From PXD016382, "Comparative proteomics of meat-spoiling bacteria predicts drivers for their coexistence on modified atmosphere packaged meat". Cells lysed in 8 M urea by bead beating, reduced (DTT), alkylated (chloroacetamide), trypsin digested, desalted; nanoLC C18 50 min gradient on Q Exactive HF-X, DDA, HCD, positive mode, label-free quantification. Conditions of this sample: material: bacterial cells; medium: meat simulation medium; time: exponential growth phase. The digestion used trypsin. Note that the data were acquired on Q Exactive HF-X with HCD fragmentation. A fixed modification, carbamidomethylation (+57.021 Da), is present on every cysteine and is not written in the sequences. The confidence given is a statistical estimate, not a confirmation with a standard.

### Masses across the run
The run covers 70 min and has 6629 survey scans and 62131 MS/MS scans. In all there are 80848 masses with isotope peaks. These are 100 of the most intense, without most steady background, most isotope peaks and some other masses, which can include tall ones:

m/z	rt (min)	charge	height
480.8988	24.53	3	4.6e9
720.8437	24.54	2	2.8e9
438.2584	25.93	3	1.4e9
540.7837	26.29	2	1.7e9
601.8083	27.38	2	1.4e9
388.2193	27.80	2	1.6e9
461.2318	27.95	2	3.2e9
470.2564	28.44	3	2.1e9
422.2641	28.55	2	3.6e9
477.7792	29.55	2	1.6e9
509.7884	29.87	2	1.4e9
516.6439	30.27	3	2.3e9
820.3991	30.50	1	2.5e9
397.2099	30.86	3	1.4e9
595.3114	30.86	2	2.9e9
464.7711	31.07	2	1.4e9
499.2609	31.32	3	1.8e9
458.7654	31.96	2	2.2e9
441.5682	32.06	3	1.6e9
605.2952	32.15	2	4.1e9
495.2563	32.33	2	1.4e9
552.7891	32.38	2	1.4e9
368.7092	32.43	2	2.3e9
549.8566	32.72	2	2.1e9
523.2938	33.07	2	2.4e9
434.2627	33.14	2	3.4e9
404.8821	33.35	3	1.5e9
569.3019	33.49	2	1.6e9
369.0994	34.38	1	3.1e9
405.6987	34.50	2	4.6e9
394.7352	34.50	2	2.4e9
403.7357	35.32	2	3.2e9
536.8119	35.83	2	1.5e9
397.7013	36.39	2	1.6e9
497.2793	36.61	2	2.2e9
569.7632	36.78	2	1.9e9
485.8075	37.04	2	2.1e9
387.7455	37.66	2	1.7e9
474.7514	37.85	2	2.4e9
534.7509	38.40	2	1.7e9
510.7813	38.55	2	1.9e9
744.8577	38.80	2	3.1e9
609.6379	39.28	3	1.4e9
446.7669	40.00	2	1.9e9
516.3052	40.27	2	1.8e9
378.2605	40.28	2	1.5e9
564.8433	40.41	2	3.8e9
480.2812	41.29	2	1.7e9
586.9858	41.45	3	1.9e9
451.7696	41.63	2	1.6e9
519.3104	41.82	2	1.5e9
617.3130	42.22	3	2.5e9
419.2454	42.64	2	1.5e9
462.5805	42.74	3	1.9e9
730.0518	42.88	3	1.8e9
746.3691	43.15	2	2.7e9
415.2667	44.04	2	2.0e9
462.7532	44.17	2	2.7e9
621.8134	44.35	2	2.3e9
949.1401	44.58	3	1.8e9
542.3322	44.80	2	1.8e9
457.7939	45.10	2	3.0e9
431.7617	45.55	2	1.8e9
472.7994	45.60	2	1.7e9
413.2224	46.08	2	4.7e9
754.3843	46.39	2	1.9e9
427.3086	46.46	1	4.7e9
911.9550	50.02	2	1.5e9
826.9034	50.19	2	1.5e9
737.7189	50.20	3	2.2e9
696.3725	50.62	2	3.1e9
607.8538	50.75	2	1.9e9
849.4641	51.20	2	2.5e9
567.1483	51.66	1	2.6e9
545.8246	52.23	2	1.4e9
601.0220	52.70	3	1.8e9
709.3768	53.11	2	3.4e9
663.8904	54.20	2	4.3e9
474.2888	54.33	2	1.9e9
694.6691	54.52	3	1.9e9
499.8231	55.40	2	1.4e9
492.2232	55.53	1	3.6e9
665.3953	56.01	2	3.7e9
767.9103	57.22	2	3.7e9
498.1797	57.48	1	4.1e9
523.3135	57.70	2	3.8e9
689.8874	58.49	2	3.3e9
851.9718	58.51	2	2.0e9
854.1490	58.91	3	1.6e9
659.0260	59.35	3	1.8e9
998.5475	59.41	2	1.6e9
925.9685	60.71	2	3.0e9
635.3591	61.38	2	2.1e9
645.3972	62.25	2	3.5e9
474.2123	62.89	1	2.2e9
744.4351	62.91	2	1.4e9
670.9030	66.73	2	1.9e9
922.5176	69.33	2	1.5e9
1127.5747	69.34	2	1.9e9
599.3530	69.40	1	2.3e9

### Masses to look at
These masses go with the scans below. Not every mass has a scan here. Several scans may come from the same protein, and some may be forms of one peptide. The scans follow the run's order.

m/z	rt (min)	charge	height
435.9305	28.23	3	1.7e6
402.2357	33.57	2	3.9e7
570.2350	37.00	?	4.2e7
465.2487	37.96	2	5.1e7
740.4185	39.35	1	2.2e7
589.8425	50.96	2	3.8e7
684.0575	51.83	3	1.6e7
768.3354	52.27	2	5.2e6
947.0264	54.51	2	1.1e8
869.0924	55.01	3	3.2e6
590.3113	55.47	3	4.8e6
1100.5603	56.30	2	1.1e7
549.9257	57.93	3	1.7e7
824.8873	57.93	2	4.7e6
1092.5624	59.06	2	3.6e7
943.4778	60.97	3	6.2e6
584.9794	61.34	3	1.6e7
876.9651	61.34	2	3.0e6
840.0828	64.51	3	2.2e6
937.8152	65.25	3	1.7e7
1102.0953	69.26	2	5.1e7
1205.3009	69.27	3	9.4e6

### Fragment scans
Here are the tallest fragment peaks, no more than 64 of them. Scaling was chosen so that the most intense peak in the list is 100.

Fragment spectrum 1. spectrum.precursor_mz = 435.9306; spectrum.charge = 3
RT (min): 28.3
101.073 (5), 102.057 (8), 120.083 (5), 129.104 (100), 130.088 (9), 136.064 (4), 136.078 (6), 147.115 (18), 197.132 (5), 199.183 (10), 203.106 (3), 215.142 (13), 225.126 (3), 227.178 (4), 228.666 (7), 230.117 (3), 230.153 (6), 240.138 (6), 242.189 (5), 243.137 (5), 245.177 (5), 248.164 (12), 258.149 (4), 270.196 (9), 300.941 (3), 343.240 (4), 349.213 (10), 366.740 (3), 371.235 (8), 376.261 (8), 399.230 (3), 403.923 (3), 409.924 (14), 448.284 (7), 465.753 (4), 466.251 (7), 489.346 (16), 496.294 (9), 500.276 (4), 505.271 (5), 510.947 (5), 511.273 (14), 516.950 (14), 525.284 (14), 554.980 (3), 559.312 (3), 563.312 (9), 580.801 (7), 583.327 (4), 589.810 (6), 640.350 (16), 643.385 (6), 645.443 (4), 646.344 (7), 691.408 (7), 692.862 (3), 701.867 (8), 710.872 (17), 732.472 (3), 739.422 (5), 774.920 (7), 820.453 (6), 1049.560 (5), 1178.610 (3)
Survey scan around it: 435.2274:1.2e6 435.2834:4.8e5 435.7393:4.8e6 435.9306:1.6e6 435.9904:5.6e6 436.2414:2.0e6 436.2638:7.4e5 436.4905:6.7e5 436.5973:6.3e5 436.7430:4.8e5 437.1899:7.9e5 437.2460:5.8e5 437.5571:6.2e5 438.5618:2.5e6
Putative IDs: no reliable match

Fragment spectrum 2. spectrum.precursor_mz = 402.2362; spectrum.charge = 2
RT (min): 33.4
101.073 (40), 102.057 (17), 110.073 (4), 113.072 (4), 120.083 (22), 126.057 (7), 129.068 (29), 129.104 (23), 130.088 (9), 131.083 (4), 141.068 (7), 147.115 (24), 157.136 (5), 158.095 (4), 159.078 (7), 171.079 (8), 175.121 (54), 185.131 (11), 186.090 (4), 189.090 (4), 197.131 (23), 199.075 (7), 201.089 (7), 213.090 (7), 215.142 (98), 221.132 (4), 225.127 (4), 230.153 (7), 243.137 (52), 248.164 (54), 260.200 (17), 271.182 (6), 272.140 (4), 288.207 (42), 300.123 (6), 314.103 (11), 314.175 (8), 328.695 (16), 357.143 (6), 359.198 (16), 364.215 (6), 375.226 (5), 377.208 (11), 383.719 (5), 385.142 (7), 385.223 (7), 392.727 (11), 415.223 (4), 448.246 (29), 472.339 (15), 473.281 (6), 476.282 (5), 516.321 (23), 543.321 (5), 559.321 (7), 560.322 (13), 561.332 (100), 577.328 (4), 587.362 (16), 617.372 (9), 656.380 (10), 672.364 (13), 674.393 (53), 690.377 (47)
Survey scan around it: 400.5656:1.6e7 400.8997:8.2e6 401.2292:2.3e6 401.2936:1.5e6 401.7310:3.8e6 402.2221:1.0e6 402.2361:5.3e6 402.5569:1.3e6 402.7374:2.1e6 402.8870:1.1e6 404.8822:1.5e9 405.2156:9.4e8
Putative IDs:
* LELAETK 99%
Peak labels:
102.057  imm. E
129.104  y1-H2O+
130.088  y1-NH3+
147.115  y1+
157.136  int(LA-CO)
185.131  int(LA)
201.089  int(AE)
215.142  a2+
225.127  b2-H2O+
230.153  y2-H2O+
243.137  b2+
248.164  y2+
314.175  int(ELA)
359.198  y3-H2O+
377.208  y3+
415.223  int(LAET)
448.246  y4+
543.321  y5-H2O+
561.332  y5+
672.364  y6-H2O+
690.377  y6+

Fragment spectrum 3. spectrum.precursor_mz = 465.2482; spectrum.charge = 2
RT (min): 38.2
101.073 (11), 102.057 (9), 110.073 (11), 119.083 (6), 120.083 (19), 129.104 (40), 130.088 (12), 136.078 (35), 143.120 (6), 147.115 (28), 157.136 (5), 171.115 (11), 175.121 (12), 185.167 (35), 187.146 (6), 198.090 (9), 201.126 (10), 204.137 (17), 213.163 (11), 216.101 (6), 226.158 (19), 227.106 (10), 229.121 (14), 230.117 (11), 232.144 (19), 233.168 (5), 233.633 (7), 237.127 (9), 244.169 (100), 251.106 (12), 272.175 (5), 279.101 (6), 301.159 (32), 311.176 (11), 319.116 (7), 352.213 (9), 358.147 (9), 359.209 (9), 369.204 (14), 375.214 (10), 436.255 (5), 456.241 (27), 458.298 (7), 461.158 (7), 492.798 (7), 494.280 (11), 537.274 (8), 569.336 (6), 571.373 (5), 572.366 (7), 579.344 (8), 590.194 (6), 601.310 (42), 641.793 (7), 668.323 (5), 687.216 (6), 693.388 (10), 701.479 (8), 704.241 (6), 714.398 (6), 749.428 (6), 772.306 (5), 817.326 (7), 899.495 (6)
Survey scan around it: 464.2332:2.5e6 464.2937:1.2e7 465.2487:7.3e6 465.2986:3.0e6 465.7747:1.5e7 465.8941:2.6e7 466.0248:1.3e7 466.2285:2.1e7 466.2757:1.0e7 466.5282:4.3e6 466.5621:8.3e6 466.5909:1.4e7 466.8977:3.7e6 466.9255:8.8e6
Putative IDs:
* QSIPEMPK 98%
Peak labels:
101.073  a1+
102.057  imm. E
129.104  y1-H2O+
130.088  y1-NH3+
147.115  y1+
198.090  b2-H2O+
216.101  b2+
226.158  y2-H2O+
244.169  y2+
301.159  y5++
311.176  b3-H2O+
358.147  int(PEM)
375.214  y3+
456.241  precursor-H2O++
537.274  b5-H2O+
601.310  y5+
668.323  b6-H2O+
714.398  y6+

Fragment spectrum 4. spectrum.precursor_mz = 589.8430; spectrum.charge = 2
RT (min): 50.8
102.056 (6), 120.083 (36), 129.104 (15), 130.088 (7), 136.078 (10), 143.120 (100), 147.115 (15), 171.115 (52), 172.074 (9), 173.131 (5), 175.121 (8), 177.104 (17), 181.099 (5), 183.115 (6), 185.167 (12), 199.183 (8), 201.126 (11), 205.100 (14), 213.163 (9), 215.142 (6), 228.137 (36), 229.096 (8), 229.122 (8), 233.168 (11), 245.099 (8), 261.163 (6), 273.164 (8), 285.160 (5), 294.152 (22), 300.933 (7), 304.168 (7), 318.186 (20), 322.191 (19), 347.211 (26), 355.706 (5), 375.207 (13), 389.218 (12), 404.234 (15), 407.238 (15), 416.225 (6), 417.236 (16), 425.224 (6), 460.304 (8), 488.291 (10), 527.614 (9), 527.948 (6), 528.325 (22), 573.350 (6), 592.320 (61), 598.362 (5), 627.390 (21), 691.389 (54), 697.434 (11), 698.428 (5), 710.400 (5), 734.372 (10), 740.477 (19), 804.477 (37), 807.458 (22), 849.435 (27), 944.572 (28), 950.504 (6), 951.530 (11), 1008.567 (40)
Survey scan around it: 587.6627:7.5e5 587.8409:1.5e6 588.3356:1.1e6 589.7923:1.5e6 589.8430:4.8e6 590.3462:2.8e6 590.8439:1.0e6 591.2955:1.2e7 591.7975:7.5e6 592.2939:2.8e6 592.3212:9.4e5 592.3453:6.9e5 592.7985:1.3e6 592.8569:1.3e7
Putative IDs:
* AVGFLVGQIM(+15.99)K 99%
Peak labels:
120.083  imm. F
129.104  y1-H2O+
130.088  y1-NH3+
143.120  a2+
147.115  y1+
171.115  b2+
177.104  int(GF-CO)
185.167  int(LV-CO)
205.100  int(GF)
213.163  int(LV)
228.137  b3+
233.168  int(FL-CO)
261.163  int(FL)
285.160  int(VGQ)
294.152  y2+
304.168  int(VGF)
318.186  int(GFL)
347.211  a4+
375.207  b4+
407.238  y3+
488.291  b5+
528.325  y5-CH4SO+
592.320  y5+
627.390  y6-CH4SO+
691.389  y6+
740.477  y7-CH4SO+
804.477  y7+
944.572  y9-CH4SO+
1008.567  y9+

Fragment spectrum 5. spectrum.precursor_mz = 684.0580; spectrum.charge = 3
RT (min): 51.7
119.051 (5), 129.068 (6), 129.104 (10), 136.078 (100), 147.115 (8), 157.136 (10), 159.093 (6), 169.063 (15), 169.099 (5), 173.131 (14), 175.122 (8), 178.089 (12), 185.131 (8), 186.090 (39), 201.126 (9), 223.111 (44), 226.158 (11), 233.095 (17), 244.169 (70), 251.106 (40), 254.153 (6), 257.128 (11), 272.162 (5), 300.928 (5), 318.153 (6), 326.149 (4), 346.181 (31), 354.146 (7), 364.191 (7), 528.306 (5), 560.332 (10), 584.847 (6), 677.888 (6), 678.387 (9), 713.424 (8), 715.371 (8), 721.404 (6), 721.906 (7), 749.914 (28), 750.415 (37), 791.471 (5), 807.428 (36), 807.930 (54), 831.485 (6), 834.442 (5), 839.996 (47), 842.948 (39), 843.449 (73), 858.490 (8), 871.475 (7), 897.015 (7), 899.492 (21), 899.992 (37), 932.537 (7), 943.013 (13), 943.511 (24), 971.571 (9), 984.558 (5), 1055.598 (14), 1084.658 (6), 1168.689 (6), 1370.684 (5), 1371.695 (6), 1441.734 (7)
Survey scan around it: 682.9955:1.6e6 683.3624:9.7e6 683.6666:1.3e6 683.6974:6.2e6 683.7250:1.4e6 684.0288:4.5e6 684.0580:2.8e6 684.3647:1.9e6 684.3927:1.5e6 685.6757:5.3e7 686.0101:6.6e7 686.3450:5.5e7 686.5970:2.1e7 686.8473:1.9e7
Putative IDs:
* GQANPGVVNQLLNQELAKR isolated at M+1 99%
Peak labels:
169.063  b2-NH3+
175.122  y1+
186.090  b2+
254.153  int(PGV)
257.128  b3+
354.146  b4-NH3+
713.424  y12++
791.471  y14++
831.485  y15-NH3++
839.996  y15++
858.490  y7+
897.015  y16++
932.537  y17++
971.571  y8+
1084.658  y9+

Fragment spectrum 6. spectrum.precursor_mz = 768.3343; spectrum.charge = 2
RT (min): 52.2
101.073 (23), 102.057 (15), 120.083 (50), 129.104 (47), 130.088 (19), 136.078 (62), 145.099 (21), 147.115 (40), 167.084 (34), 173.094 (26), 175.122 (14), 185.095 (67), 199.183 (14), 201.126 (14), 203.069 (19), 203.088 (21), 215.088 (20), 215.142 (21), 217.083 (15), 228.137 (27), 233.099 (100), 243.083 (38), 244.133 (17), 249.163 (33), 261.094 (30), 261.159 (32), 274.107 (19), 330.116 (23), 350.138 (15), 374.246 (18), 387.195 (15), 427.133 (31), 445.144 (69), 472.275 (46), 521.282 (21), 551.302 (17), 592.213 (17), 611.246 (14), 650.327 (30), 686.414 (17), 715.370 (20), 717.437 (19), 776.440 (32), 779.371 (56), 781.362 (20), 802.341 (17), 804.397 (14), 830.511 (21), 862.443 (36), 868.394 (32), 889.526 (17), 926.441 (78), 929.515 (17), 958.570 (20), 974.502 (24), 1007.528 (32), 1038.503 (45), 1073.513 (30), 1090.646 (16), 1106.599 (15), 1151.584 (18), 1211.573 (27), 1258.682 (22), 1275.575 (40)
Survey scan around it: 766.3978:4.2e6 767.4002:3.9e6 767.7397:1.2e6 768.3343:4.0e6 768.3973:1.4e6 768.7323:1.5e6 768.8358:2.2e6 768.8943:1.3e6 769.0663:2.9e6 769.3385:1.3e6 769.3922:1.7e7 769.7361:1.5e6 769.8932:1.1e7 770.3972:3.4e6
Putative IDs:
* EMSDFFEEM(+15.99)LNK 99%
Peak labels:
102.057  a1+
120.083  imm. F
129.104  y1-H2O+
130.088  y1-NH3+
147.115  y1+
233.099  a2+
243.083  b2-H2O+
244.133  y2-NH3+
261.094  b2+
261.159  y2+
330.116  b3-H2O+
350.138  int(SDF)
374.246  y3+
445.144  b4-H2O+
521.282  y4+
592.213  b5-H2O+
650.327  y5+
715.370  y6-CH4SO+
779.371  y6+
862.443  y7-CH4SO+
926.441  y7+
1073.513  y8+
1211.573  y10-CH4SO+
1275.575  y10+

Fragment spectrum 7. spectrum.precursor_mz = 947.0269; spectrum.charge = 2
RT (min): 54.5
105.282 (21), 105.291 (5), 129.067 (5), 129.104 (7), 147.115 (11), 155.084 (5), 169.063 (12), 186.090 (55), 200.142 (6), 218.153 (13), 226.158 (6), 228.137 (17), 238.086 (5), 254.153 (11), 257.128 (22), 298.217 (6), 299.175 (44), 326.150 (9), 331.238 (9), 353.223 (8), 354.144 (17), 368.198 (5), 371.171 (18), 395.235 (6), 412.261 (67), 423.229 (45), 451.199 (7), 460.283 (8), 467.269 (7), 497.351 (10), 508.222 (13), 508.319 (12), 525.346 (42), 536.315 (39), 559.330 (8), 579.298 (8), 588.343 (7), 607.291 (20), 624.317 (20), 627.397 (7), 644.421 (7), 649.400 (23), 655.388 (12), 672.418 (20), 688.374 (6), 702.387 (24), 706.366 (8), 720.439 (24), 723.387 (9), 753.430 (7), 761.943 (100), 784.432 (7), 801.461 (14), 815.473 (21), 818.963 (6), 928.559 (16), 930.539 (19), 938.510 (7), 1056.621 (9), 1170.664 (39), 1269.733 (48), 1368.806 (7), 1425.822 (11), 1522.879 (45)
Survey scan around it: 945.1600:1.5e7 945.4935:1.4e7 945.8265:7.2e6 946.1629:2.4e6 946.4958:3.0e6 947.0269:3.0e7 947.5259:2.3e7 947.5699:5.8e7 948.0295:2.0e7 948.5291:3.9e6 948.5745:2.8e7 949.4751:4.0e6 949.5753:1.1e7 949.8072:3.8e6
Putative IDs:
* GQANPGVVNQLLNQELAK 99%
Peak labels:
129.104  y1-H2O+
147.115  y1+
155.084  int(PG)
169.063  b2-NH3+
186.090  b2+
200.142  y2-H2O+
218.153  y2+
228.137  int(LN)
254.153  int(PGV)
257.128  b3+
331.238  y3+
353.223  int(PGVV)
354.144  b4-NH3+
368.198  int(NPGV)
371.171  b4+
451.199  b5-NH3+
460.283  y4+
467.269  int(PGVVN)
508.222  b6-NH3+
588.343  y5+
607.291  b7-NH3+
624.317  b7+
702.387  y6+
706.366  b8-NH3+
723.387  b8+
753.430  y14-NH3++
761.943  y14++
815.473  y7+
818.963  y15++
928.559  y8+
938.510  precursor-NH3++
1056.621  y9+
1170.664  y10+
1269.733  y11+
1368.806  y12+
1425.822  y13+
1522.879  y14+

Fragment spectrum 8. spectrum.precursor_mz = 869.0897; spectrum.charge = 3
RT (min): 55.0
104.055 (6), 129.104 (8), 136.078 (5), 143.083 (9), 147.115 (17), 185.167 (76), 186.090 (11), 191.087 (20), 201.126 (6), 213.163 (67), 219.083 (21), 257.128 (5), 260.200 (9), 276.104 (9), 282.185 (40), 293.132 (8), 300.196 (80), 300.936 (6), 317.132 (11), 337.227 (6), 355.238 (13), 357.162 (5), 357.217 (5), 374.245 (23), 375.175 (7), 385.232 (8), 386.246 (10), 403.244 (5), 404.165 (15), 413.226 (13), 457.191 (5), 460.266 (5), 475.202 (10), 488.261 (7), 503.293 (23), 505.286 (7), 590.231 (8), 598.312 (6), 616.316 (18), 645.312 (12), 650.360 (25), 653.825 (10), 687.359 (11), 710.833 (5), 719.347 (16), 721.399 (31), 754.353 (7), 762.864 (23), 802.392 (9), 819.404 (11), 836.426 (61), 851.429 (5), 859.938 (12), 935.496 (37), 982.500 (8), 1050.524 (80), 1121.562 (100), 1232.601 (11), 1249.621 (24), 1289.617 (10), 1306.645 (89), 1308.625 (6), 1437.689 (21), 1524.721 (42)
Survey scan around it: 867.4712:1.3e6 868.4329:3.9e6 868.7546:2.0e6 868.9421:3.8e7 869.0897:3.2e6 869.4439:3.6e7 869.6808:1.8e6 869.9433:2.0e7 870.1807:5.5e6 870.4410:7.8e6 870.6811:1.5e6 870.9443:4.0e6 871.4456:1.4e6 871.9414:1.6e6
Putative IDs: unidentified

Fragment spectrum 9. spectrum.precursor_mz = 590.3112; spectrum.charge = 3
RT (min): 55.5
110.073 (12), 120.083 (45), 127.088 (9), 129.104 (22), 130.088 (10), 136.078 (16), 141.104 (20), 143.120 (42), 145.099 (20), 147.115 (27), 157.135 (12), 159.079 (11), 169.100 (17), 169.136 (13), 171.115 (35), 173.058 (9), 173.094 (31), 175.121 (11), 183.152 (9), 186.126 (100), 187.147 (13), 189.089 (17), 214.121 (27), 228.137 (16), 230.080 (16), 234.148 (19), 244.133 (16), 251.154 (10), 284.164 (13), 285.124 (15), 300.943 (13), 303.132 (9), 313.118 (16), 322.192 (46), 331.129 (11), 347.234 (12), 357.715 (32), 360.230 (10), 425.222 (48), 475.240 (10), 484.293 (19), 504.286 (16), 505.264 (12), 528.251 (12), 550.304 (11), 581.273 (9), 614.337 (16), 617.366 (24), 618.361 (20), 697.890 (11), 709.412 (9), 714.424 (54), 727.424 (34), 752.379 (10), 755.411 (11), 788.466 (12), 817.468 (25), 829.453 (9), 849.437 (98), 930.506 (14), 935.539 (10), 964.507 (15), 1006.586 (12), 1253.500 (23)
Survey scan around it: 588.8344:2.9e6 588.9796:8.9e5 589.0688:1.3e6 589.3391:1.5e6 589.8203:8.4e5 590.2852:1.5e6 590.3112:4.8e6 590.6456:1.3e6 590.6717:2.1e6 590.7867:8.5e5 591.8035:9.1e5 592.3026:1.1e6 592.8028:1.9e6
Putative IDs:
* VATGFESLM(+15.99)GYLHLSK 90%
Peak labels:
110.073  imm. H
120.083  imm. F
129.104  y1-H2O+
130.088  y1-NH3+
136.078  imm. Y
143.120  a2+
147.115  y1+
171.115  b2+
234.148  y2+
347.234  y3+
484.293  y4+
817.468  y7+
964.507  y8+

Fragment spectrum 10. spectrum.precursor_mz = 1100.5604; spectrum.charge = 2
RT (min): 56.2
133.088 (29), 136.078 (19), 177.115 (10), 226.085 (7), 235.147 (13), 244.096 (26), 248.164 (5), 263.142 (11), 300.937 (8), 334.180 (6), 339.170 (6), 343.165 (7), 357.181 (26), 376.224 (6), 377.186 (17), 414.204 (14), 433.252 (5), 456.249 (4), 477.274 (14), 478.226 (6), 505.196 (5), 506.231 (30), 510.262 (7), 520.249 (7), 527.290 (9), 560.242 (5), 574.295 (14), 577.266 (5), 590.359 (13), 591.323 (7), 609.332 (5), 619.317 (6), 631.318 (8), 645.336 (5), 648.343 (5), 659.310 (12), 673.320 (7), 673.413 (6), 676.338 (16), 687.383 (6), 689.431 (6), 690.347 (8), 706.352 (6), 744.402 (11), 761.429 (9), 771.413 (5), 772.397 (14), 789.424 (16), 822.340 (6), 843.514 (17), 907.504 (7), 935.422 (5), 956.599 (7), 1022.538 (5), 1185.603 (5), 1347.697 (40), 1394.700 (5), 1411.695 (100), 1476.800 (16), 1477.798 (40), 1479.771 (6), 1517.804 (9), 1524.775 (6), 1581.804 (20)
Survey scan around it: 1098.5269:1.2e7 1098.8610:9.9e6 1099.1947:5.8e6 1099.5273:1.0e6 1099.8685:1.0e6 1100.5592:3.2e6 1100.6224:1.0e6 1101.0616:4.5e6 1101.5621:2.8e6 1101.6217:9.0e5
Putative IDs:
* YVNELGLPEYDAM(+15.99)VLTQTK 99%
Peak labels:
136.078  imm. Y
226.085  int(NE-H2O)
235.147  a2+
244.096  int(NE)
248.164  y2+
263.142  b2+
339.170  int(NEL-H2O)
343.165  int(VNE)
357.181  int(NEL)
376.224  y3+
377.186  b3+
414.204  int(NELG)
456.249  int(VNEL)
477.274  y4+
505.196  int(PEYD)
506.231  b4+
590.359  y5+
591.323  a5+
619.317  b5+
648.343  a6+
659.310  b6-NH3+
676.338  b6+
689.431  y6+
706.352  y12++
761.429  a7+
771.413  b7-H2O+
772.397  b7-NH3+
789.424  b7+
907.504  y8+
1022.538  y9+
1185.603  y10+
1347.697  y12-CH4SO+
1411.695  y12+
1517.804  y14-CH4SO+
1524.775  y13+
1581.804  y14+

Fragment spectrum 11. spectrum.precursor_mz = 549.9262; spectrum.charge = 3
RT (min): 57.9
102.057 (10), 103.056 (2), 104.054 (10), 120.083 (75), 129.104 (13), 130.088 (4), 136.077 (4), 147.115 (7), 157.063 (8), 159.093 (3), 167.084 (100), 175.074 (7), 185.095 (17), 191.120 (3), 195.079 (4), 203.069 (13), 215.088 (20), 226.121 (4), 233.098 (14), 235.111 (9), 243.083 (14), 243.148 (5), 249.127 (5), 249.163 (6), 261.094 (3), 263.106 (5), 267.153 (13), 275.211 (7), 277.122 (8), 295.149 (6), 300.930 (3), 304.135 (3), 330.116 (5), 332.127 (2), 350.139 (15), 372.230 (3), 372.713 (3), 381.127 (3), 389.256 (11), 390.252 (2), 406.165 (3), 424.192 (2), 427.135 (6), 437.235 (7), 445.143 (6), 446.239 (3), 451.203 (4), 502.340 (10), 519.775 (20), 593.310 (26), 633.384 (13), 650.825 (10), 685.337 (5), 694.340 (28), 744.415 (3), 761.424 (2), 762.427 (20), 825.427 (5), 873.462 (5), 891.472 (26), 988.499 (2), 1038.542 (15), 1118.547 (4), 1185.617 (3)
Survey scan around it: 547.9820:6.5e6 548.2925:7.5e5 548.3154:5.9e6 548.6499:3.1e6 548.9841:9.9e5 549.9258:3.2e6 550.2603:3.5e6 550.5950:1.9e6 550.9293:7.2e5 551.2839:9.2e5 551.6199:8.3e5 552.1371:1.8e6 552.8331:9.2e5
Compared with scan 6, this peptide measures about 112.10 Da heavier. Recurring here: that scan's b2+ and y1+. Shifted by that mass: scan 6's y4+ to 633.384 (y5+ here), y5+ to 762.427 (y6+ here), y6+ to 891.472 (y7+ here), y7+ to 1038.542 (y8+ here), y8+ to 1185.617 (y9+ here).
Putative IDs:
* EMSDFFEEMLNKK 99%
Peak labels:
102.057  a1+
104.054  imm. M
120.083  imm. F
129.104  y1-H2O+
130.088  y1-NH3+
147.115  y1+
175.074  int(SD-CO)
203.069  int(SD)
233.098  a2+
235.111  int(DF-CO)
243.083  b2-H2O+
243.148  int(NK)
249.127  int(FE-CO)
261.094  b2+
263.106  int(DF)
267.153  int(FF-CO)
275.211  y2+
277.122  int(FE)
295.149  int(FF)
330.116  b3-H2O+
332.127  int(SDF-H2O)
350.139  int(SDF)
372.230  y3-NH3+
372.713  y6-H2O++
389.256  y3+
406.165  int(FEE)
424.192  int(FFE)
437.235  y7-H2O++
445.143  b4-H2O+
446.239  y7++
502.340  y4+
519.775  y8++
593.310  y9++
633.384  y5+
650.825  y10++
685.337  y11-H2O++
694.340  y11++
744.415  y6-H2O+
762.427  y6+
873.462  y7-H2O+
891.472  y7+
1038.542  y8+
1185.617  y9+

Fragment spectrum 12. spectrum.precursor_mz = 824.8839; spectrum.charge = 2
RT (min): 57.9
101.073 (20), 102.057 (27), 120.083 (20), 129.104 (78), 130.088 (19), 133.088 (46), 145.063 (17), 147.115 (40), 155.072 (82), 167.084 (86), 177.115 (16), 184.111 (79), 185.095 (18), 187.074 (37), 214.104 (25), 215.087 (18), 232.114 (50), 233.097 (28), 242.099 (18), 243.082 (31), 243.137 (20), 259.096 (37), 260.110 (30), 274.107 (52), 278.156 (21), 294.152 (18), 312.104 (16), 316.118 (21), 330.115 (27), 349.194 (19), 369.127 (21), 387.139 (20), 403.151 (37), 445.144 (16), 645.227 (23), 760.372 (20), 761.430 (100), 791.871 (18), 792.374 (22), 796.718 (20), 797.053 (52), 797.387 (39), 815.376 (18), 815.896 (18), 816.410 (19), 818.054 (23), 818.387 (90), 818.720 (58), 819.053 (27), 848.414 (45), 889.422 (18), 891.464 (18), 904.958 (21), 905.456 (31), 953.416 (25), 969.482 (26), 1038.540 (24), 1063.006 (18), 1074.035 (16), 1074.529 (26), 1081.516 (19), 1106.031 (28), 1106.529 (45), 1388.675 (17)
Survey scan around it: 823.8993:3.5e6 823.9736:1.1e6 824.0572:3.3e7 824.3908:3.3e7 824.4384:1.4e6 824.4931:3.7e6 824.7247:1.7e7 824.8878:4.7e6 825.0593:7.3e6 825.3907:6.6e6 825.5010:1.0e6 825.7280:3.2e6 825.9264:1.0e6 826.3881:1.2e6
Putative IDs:
* EMSDFFEEMLNKK isolated at M+1 65%
Peak labels:
102.057  a1+
120.083  imm. F
130.088  y1-NH3+
147.115  y1+
233.097  a2+
243.082  b2-H2O+
330.115  b3-H2O+
445.144  b4-H2O+
815.376  precursor-H2O++
891.464  y7+
1038.540  y8+

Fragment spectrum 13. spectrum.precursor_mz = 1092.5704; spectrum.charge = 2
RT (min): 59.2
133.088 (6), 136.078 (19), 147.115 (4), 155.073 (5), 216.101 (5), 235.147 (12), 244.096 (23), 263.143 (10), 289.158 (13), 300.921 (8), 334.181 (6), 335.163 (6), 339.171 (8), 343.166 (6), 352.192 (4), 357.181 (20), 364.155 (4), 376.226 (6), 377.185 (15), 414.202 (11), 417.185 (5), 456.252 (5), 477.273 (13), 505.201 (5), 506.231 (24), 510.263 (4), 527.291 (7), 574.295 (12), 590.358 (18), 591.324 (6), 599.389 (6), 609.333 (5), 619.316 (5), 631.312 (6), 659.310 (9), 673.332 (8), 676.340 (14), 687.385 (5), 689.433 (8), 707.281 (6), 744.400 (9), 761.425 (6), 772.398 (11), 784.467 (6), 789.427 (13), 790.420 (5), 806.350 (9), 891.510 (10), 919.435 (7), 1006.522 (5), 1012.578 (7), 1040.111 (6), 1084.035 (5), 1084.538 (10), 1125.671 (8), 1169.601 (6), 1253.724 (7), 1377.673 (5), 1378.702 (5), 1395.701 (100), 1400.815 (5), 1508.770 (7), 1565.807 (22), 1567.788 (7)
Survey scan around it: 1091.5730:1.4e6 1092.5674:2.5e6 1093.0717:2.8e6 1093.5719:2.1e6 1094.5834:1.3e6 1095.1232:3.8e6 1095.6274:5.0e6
Against scan 10, this peptide measures about 15.98 Da lighter. Shared peaks include scan 10's b4+, b5+, b6+, b7+, y3+, y4+, y5+ and y6+. Shifted by that mass: that scan's y8+ to 891.510, y10+ to 1169.601, y12+ to 1395.701, y14+ to 1565.807.
Putative IDs:
* YVNELGLPEYDAMVLTQTK 90%
Peak labels:
136.078  imm. Y
147.115  y1+
216.101  int(NE-CO)
235.147  a2+
244.096  int(NE)
263.143  b2+
339.171  int(NEL-H2O)
343.166  int(VNE)
357.181  int(NEL)
376.226  y3+
377.185  b3+
414.202  int(NELG)
417.185  int(DAMV)
456.252  int(VNEL)
477.273  y4+
505.201  int(PEYD)
506.231  b4+
590.358  y5+
591.324  a5+
619.316  b5+
659.310  b6-NH3+
676.340  b6+
689.433  y6+
707.281  int(PEYDAM)
761.425  a7+
772.398  b7-NH3+
789.427  b7+
891.510  y8+
1169.601  y10+
1395.701  y12+
1565.807  y14+

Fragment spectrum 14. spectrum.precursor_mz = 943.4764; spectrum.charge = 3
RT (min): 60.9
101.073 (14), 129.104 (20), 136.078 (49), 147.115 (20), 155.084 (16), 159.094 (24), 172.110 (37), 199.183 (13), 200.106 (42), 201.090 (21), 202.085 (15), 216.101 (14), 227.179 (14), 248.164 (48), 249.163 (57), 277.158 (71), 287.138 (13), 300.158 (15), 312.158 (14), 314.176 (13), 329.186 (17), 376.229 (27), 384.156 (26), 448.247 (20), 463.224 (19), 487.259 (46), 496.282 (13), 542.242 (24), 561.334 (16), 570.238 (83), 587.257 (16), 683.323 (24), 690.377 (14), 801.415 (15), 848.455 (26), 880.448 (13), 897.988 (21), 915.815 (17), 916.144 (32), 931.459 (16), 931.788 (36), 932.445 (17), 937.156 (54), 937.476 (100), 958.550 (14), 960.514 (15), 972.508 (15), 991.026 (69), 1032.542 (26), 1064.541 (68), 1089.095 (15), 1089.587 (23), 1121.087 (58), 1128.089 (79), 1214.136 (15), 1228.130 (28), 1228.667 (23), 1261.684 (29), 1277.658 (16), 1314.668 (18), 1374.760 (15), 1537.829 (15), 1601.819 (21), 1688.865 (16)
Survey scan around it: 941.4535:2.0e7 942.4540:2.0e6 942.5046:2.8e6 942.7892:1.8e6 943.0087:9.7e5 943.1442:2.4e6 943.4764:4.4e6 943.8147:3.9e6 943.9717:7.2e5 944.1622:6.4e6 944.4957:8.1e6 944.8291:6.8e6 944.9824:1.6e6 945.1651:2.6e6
Putative IDs:
* QASNWLM(+15.99)GEVSAYLNSEKLELAETK isolated at M+1 85%
* Q(+0.98)ASNWLM(+15.99)GEVSAYLNSEKLELAETK 5%
* QASN(+0.98)WLM(+15.99)GEVSAYLNSEKLELAETK 5%
Peak labels, assuming the first:
101.073  a1+
129.104  y1-H2O+
136.078  imm. Y
147.115  y1+
159.094  imm. W
172.110  a2+
200.106  b2+
201.090  int(AE)
202.085  int(SN)
248.164  y2+
249.163  int(YL-CO)
277.158  int(YL)
287.138  b3+
314.176  int(ELA)
384.156  b4-NH3+
448.247  y4+
561.334  y5+
570.238  b5-NH3+
587.257  b5+
683.323  b6-NH3+
690.377  y6+
848.455  y15++
897.988  y16++
937.476  precursor-NH3+++
991.026  y18++
1032.542  y19-CH4SO++
1064.541  y19++
1121.087  y20++
1214.136  y21++
1261.684  y11+
1314.668  y23++
1374.760  y12+
1537.829  y13+

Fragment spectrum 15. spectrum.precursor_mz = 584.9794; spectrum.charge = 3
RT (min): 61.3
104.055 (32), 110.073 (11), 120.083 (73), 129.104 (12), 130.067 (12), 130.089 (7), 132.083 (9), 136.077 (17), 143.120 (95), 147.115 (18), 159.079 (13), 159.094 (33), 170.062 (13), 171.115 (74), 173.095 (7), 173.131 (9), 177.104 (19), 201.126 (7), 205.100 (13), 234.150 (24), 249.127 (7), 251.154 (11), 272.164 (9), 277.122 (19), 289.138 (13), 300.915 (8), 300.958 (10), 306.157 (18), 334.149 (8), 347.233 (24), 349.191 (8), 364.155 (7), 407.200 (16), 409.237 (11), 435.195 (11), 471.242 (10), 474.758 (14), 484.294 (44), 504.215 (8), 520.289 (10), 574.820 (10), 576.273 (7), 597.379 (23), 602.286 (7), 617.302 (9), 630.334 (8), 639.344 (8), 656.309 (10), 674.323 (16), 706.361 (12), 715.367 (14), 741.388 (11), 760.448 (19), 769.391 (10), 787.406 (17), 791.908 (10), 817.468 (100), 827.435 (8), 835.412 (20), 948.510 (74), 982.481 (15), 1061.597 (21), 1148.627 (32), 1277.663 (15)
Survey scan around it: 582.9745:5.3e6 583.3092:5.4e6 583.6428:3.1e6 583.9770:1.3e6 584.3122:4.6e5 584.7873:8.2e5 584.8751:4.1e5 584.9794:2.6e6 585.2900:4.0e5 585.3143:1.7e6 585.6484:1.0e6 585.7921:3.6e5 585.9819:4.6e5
Against scan 9, this peptide measures about 16.00 Da lighter. The peaks in common include that scan's b2+, y1+, y2+, y3+, y4+ and y7+. Moved by the same mass: that scan's y8+ to 948.510.
Putative IDs:
* VATGFESLMGYLHLSK 99%
Peak labels:
104.055  imm. M
110.073  imm. H
120.083  imm. F
129.104  y1-H2O+
130.089  y1-NH3+
136.077  imm. Y
143.120  a2+
147.115  y1+
159.079  int(TG)
171.115  b2+
173.095  int(AT)
173.131  int(SL-CO)
177.104  int(GF-CO)
201.126  int(SL)
205.100  int(GF)
234.150  y2+
249.127  int(FE-CO)
251.154  int(LH)
272.164  b3+
277.122  int(FE)
347.233  y3+
364.155  int(FES)
409.237  y7++
435.195  int(TGFE)
471.242  int(GYLH)
474.758  y8++
484.294  y4+
574.820  y10++
597.379  y5+
630.334  y11-H2O++
639.344  y11++
674.323  b7-H2O+
741.388  y13++
760.448  y6+
787.406  b8-H2O+
791.908  y14++
817.468  y7+
827.435  y15++
948.510  y8+
1061.597  y9+
1148.627  y10+
1277.663  y11+
Probable second peptide in the scan: WFEWLMEK, charge 2, m/z 584.79; its peaks: y3+ 407.200, y4+ 520.289, y6+ 835.412, y7+ 982.481

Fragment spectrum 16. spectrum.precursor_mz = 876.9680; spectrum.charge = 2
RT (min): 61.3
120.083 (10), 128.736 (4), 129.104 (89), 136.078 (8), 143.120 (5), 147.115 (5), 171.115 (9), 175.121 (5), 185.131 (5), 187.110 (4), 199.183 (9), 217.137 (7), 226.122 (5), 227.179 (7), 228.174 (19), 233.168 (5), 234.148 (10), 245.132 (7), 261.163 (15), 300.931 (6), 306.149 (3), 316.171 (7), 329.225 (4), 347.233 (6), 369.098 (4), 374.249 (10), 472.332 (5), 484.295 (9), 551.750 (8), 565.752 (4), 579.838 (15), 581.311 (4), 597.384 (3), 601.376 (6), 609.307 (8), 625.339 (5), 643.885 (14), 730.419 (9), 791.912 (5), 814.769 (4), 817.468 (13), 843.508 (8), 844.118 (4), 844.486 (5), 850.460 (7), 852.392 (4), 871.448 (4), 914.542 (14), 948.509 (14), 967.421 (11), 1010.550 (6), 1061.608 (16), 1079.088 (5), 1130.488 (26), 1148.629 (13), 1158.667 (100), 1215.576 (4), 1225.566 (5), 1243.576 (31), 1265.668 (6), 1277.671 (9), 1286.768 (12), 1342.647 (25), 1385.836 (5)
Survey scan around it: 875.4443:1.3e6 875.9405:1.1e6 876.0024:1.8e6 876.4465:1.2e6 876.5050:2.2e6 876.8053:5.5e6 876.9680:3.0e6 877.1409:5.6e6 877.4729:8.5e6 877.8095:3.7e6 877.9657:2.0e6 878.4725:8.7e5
The same neutral mass as scan 15, in a different charge state and at about the same time. Shared peaks include that scan's y3+, y4+, y5+, y7+, y8+, y10+, y11+ and y14++.
Putative IDs:
* VATGFESLMGYLHLSK 99%
Peak labels:
120.083  imm. F
129.104  y1-H2O+
136.078  imm. Y
143.120  a2+
147.115  y1+
171.115  b2+
234.148  y2+
329.225  y3-H2O+
347.233  y3+
484.295  y4+
597.384  y5+
791.912  y14++
817.468  y7+
948.509  y8+
1148.629  y10+
1277.671  y11+
Probable second peptide in the scan: VSGLDHGADDYIVKPFAIEELLAR, charge 3, m/z 876.81; its peaks: y1+ 175.121, b2+ 187.110, y4+ 472.332, y5+ 601.376, b6+ 609.307, y6+ 730.419, y7+ 843.508, b9+ 852.392, y8+ 914.542, b10+ 967.421, y9+ 1061.608, b11+ 1130.488, y10+ 1158.667, b12+ 1243.576, y11+ 1286.768, b13+ 1342.647, y12+ 1385.836

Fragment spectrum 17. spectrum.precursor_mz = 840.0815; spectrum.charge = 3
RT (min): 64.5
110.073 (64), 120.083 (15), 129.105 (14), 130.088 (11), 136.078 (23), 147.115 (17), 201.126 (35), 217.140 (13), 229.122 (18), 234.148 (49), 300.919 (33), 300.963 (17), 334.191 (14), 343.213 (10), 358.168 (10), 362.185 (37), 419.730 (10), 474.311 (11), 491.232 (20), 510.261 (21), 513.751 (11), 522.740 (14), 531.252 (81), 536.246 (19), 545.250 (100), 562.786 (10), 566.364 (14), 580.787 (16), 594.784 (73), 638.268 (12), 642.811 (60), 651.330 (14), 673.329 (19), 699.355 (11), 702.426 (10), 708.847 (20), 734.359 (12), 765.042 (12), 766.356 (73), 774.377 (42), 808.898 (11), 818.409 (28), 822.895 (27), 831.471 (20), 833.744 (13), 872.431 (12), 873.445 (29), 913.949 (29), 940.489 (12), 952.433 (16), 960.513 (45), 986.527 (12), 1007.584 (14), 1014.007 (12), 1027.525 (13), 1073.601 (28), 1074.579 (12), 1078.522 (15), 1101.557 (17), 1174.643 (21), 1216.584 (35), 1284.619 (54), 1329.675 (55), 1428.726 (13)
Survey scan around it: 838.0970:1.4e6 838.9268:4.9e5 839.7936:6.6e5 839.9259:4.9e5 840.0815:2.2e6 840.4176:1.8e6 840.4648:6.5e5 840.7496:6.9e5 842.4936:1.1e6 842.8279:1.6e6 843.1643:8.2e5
Putative IDs: no confident match

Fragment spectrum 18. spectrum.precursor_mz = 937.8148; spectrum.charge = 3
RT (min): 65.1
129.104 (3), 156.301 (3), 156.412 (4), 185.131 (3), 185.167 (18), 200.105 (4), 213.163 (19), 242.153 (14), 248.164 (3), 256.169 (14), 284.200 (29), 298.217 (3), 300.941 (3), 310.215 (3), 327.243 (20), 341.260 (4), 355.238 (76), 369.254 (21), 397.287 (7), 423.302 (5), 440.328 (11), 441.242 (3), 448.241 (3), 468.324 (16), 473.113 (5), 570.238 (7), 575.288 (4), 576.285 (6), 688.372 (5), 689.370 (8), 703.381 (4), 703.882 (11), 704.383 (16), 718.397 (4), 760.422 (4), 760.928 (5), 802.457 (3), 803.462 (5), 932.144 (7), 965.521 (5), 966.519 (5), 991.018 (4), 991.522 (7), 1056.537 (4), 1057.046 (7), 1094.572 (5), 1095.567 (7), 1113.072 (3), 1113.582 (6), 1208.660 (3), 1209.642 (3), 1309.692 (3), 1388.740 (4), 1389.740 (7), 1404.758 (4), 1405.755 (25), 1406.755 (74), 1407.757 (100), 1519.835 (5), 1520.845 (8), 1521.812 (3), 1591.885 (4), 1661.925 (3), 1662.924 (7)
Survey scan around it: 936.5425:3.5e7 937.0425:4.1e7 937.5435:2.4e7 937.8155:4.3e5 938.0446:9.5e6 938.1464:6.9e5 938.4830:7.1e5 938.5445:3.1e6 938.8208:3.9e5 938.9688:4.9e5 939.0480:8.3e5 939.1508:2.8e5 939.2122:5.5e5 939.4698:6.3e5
Putative IDs:
* QASNWLMGEVSAYLNSEKLELAETK 90%
Peak labels:
129.104  y1-H2O+
200.105  b2+
248.164  y2+
448.241  y4+
570.238  b5-NH3+
760.422  y13-H2O++
760.928  y13-H2O++ iso1
803.462  y7+
932.144  precursor-NH3+++
991.018  y18++
991.522  y18++ iso1
1056.537  y19++
1057.046  y19++ iso1
1113.072  y20++
1113.582  y20++ iso1
1519.835  y13-H2O+
1520.845  y13-H2O+ iso1
Probable second peptide in the scan: IVAALPTLEYILEQNGK, charge 2, m/z 936.54; its peaks: b2+ 213.163, b3+ 284.200, b4+ 355.238, b5+ 468.324, y6+ 688.372

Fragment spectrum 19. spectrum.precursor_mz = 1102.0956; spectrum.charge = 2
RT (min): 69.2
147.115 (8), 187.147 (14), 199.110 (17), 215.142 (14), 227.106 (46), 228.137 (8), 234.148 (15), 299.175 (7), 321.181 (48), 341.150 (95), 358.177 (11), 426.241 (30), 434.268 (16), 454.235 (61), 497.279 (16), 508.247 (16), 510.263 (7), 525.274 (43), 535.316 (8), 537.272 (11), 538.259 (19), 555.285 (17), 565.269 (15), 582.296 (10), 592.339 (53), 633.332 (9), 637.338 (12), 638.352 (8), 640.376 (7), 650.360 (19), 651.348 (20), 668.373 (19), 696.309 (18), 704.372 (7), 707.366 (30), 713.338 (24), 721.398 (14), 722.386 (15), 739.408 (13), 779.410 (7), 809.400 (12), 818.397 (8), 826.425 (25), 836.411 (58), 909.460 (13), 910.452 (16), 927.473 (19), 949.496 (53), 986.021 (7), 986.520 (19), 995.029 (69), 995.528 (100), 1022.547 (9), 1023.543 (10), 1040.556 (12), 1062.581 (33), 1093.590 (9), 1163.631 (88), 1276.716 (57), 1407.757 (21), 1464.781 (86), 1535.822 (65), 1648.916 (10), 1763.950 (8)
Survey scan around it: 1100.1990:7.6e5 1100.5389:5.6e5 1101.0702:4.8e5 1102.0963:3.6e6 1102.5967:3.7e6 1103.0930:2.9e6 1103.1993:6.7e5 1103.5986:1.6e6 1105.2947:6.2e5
Putative IDs:
* LTPENLAGMITLIEDGTISSK 99%
Peak labels:
147.115  y1+
187.147  a2+
199.110  int(TP)
215.142  b2+
227.106  int(PE)
228.137  int(NL)
234.148  y2+
299.175  int(NLA)
321.181  y3+
341.150  int(PEN)
434.268  y4+
454.235  int(PENL)
525.274  int(PENLA)
535.316  y5+
537.272  b5-H2O+
538.259  b5-NH3+
555.285  b5+
582.296  int(PENLAG)
592.339  y6+
640.376  a6+
650.360  b6-H2O+
651.348  b6-NH3+
668.373  b6+
707.366  y7+
721.398  b7-H2O+
722.386  b7-NH3+
739.408  b7+
779.410  b8-NH3+
818.397  y8-H2O+
836.411  y8+
909.460  b9-H2O+
910.452  b9-NH3+
927.473  b9+
949.496  y9+
986.021  y19-H2O++
986.520  y19-NH3++
995.029  y19++
995.528  y19++ iso1
1022.547  b10-H2O+
1023.543  b10-H2O+ iso1
1040.556  b10+
1062.581  y10+
1093.590  precursor-NH3++
1163.631  y11+
1276.716  y12+
1407.757  y13+
1464.781  y14+
1535.822  y15+
1648.916  y16+

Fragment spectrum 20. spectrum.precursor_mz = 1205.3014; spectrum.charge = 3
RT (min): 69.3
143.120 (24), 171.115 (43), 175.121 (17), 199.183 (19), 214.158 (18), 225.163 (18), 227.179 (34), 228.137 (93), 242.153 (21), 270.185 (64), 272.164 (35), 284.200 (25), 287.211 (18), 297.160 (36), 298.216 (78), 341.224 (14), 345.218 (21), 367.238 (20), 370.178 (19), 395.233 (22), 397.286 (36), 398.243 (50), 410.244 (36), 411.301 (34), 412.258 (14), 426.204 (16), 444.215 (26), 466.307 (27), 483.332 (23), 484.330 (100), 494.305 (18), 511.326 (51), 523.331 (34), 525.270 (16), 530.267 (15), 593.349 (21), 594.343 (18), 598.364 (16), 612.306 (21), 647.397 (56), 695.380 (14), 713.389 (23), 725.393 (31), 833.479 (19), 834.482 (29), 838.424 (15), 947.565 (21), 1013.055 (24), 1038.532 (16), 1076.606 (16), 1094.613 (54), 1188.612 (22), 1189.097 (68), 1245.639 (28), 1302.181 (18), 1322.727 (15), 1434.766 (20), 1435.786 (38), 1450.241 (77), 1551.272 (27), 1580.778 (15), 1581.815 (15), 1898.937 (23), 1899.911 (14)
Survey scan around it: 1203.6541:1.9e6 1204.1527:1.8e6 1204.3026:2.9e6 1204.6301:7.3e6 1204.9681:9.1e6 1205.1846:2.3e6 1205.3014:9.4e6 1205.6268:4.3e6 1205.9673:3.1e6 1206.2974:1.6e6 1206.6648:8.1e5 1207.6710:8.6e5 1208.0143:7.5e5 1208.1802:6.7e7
Putative IDs:
* GLVQLSDPAQLLPMINEVLDNNAQSIEDFKN(+0.98)GK isolated at M+2 45%
Peak labels:
143.120  a2+
171.115  b2+
270.185  b3+
297.160  int(PAQ)
341.224  int(LVQ)
398.243  b4+
410.244  int(PAQL)
444.215  int(QLSD)
483.332  a5+
494.305  b5-NH3+
511.326  b5+
523.331  int(PAQLL)
598.364  b6+
695.380  b7-H2O+
713.389  b7+
1038.532  y9+
1189.097  y21++
1245.639  y22++
1302.181  y23++
1450.241  y26++
1551.272  y28++

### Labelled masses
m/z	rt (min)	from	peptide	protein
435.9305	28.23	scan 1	unknown	-
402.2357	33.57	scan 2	LELAETK	gatB
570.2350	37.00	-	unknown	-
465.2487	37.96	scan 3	QSIPEMPK	gatB
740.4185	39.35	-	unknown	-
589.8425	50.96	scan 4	AVGFLVGQIM(+15.99)K	gatB
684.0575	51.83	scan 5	GQANPGVVNQLLNQELAKR isolated at M+1	gatB
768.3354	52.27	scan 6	EMSDFFEEM(+15.99)LNK	gatB
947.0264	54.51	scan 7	GQANPGVVNQLLNQELAK	gatB
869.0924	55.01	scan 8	unknown	-
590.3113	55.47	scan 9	VATGFESLM(+15.99)GYLHLSK	mrnC
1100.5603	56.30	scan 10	YVNELGLPEYDAM(+15.99)VLTQTK	gatB
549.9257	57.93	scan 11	EMSDFFEEMLNKK	gatB
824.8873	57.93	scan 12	EMSDFFEEMLNKK isolated at M+1 (uncertain)	gatB, if the peptide is right
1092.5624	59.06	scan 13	YVNELGLPEYDAMVLTQTK	gatB
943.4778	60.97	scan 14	QASNWLM(+15.99)GEVSAYLNSEKLELAETK isolated at M+1	gatB
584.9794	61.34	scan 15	VATGFESLMGYLHLSK	mrnC
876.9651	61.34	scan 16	VATGFESLMGYLHLSK	mrnC
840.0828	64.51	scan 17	unknown	-
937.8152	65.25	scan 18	QASNWLMGEVSAYLNSEKLELAETK	gatB
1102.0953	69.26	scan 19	LTPENLAGMITLIEDGTISSK	gatB
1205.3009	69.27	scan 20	GLVQLSDPAQLLPMINEVLDNNAQSIEDFKN(+0.98)GK isolated at M+2 (only a guess)	gatB, if the peptide is right

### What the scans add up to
- Scans 2, 3, 4, 5, 6, 7, 10, 11, 13, 14, 18 and 19: 10 peptides of Aspartyl/glutamyl-tRNA(Asn/Gln) amidotransferase subunit B (gatB, A0AAW9JTS0). These scans cover residues 291-298, 304-335, 340-385, 444-454 and 458-476 of its 476 residues. Scans 12 and 20 may belong here too.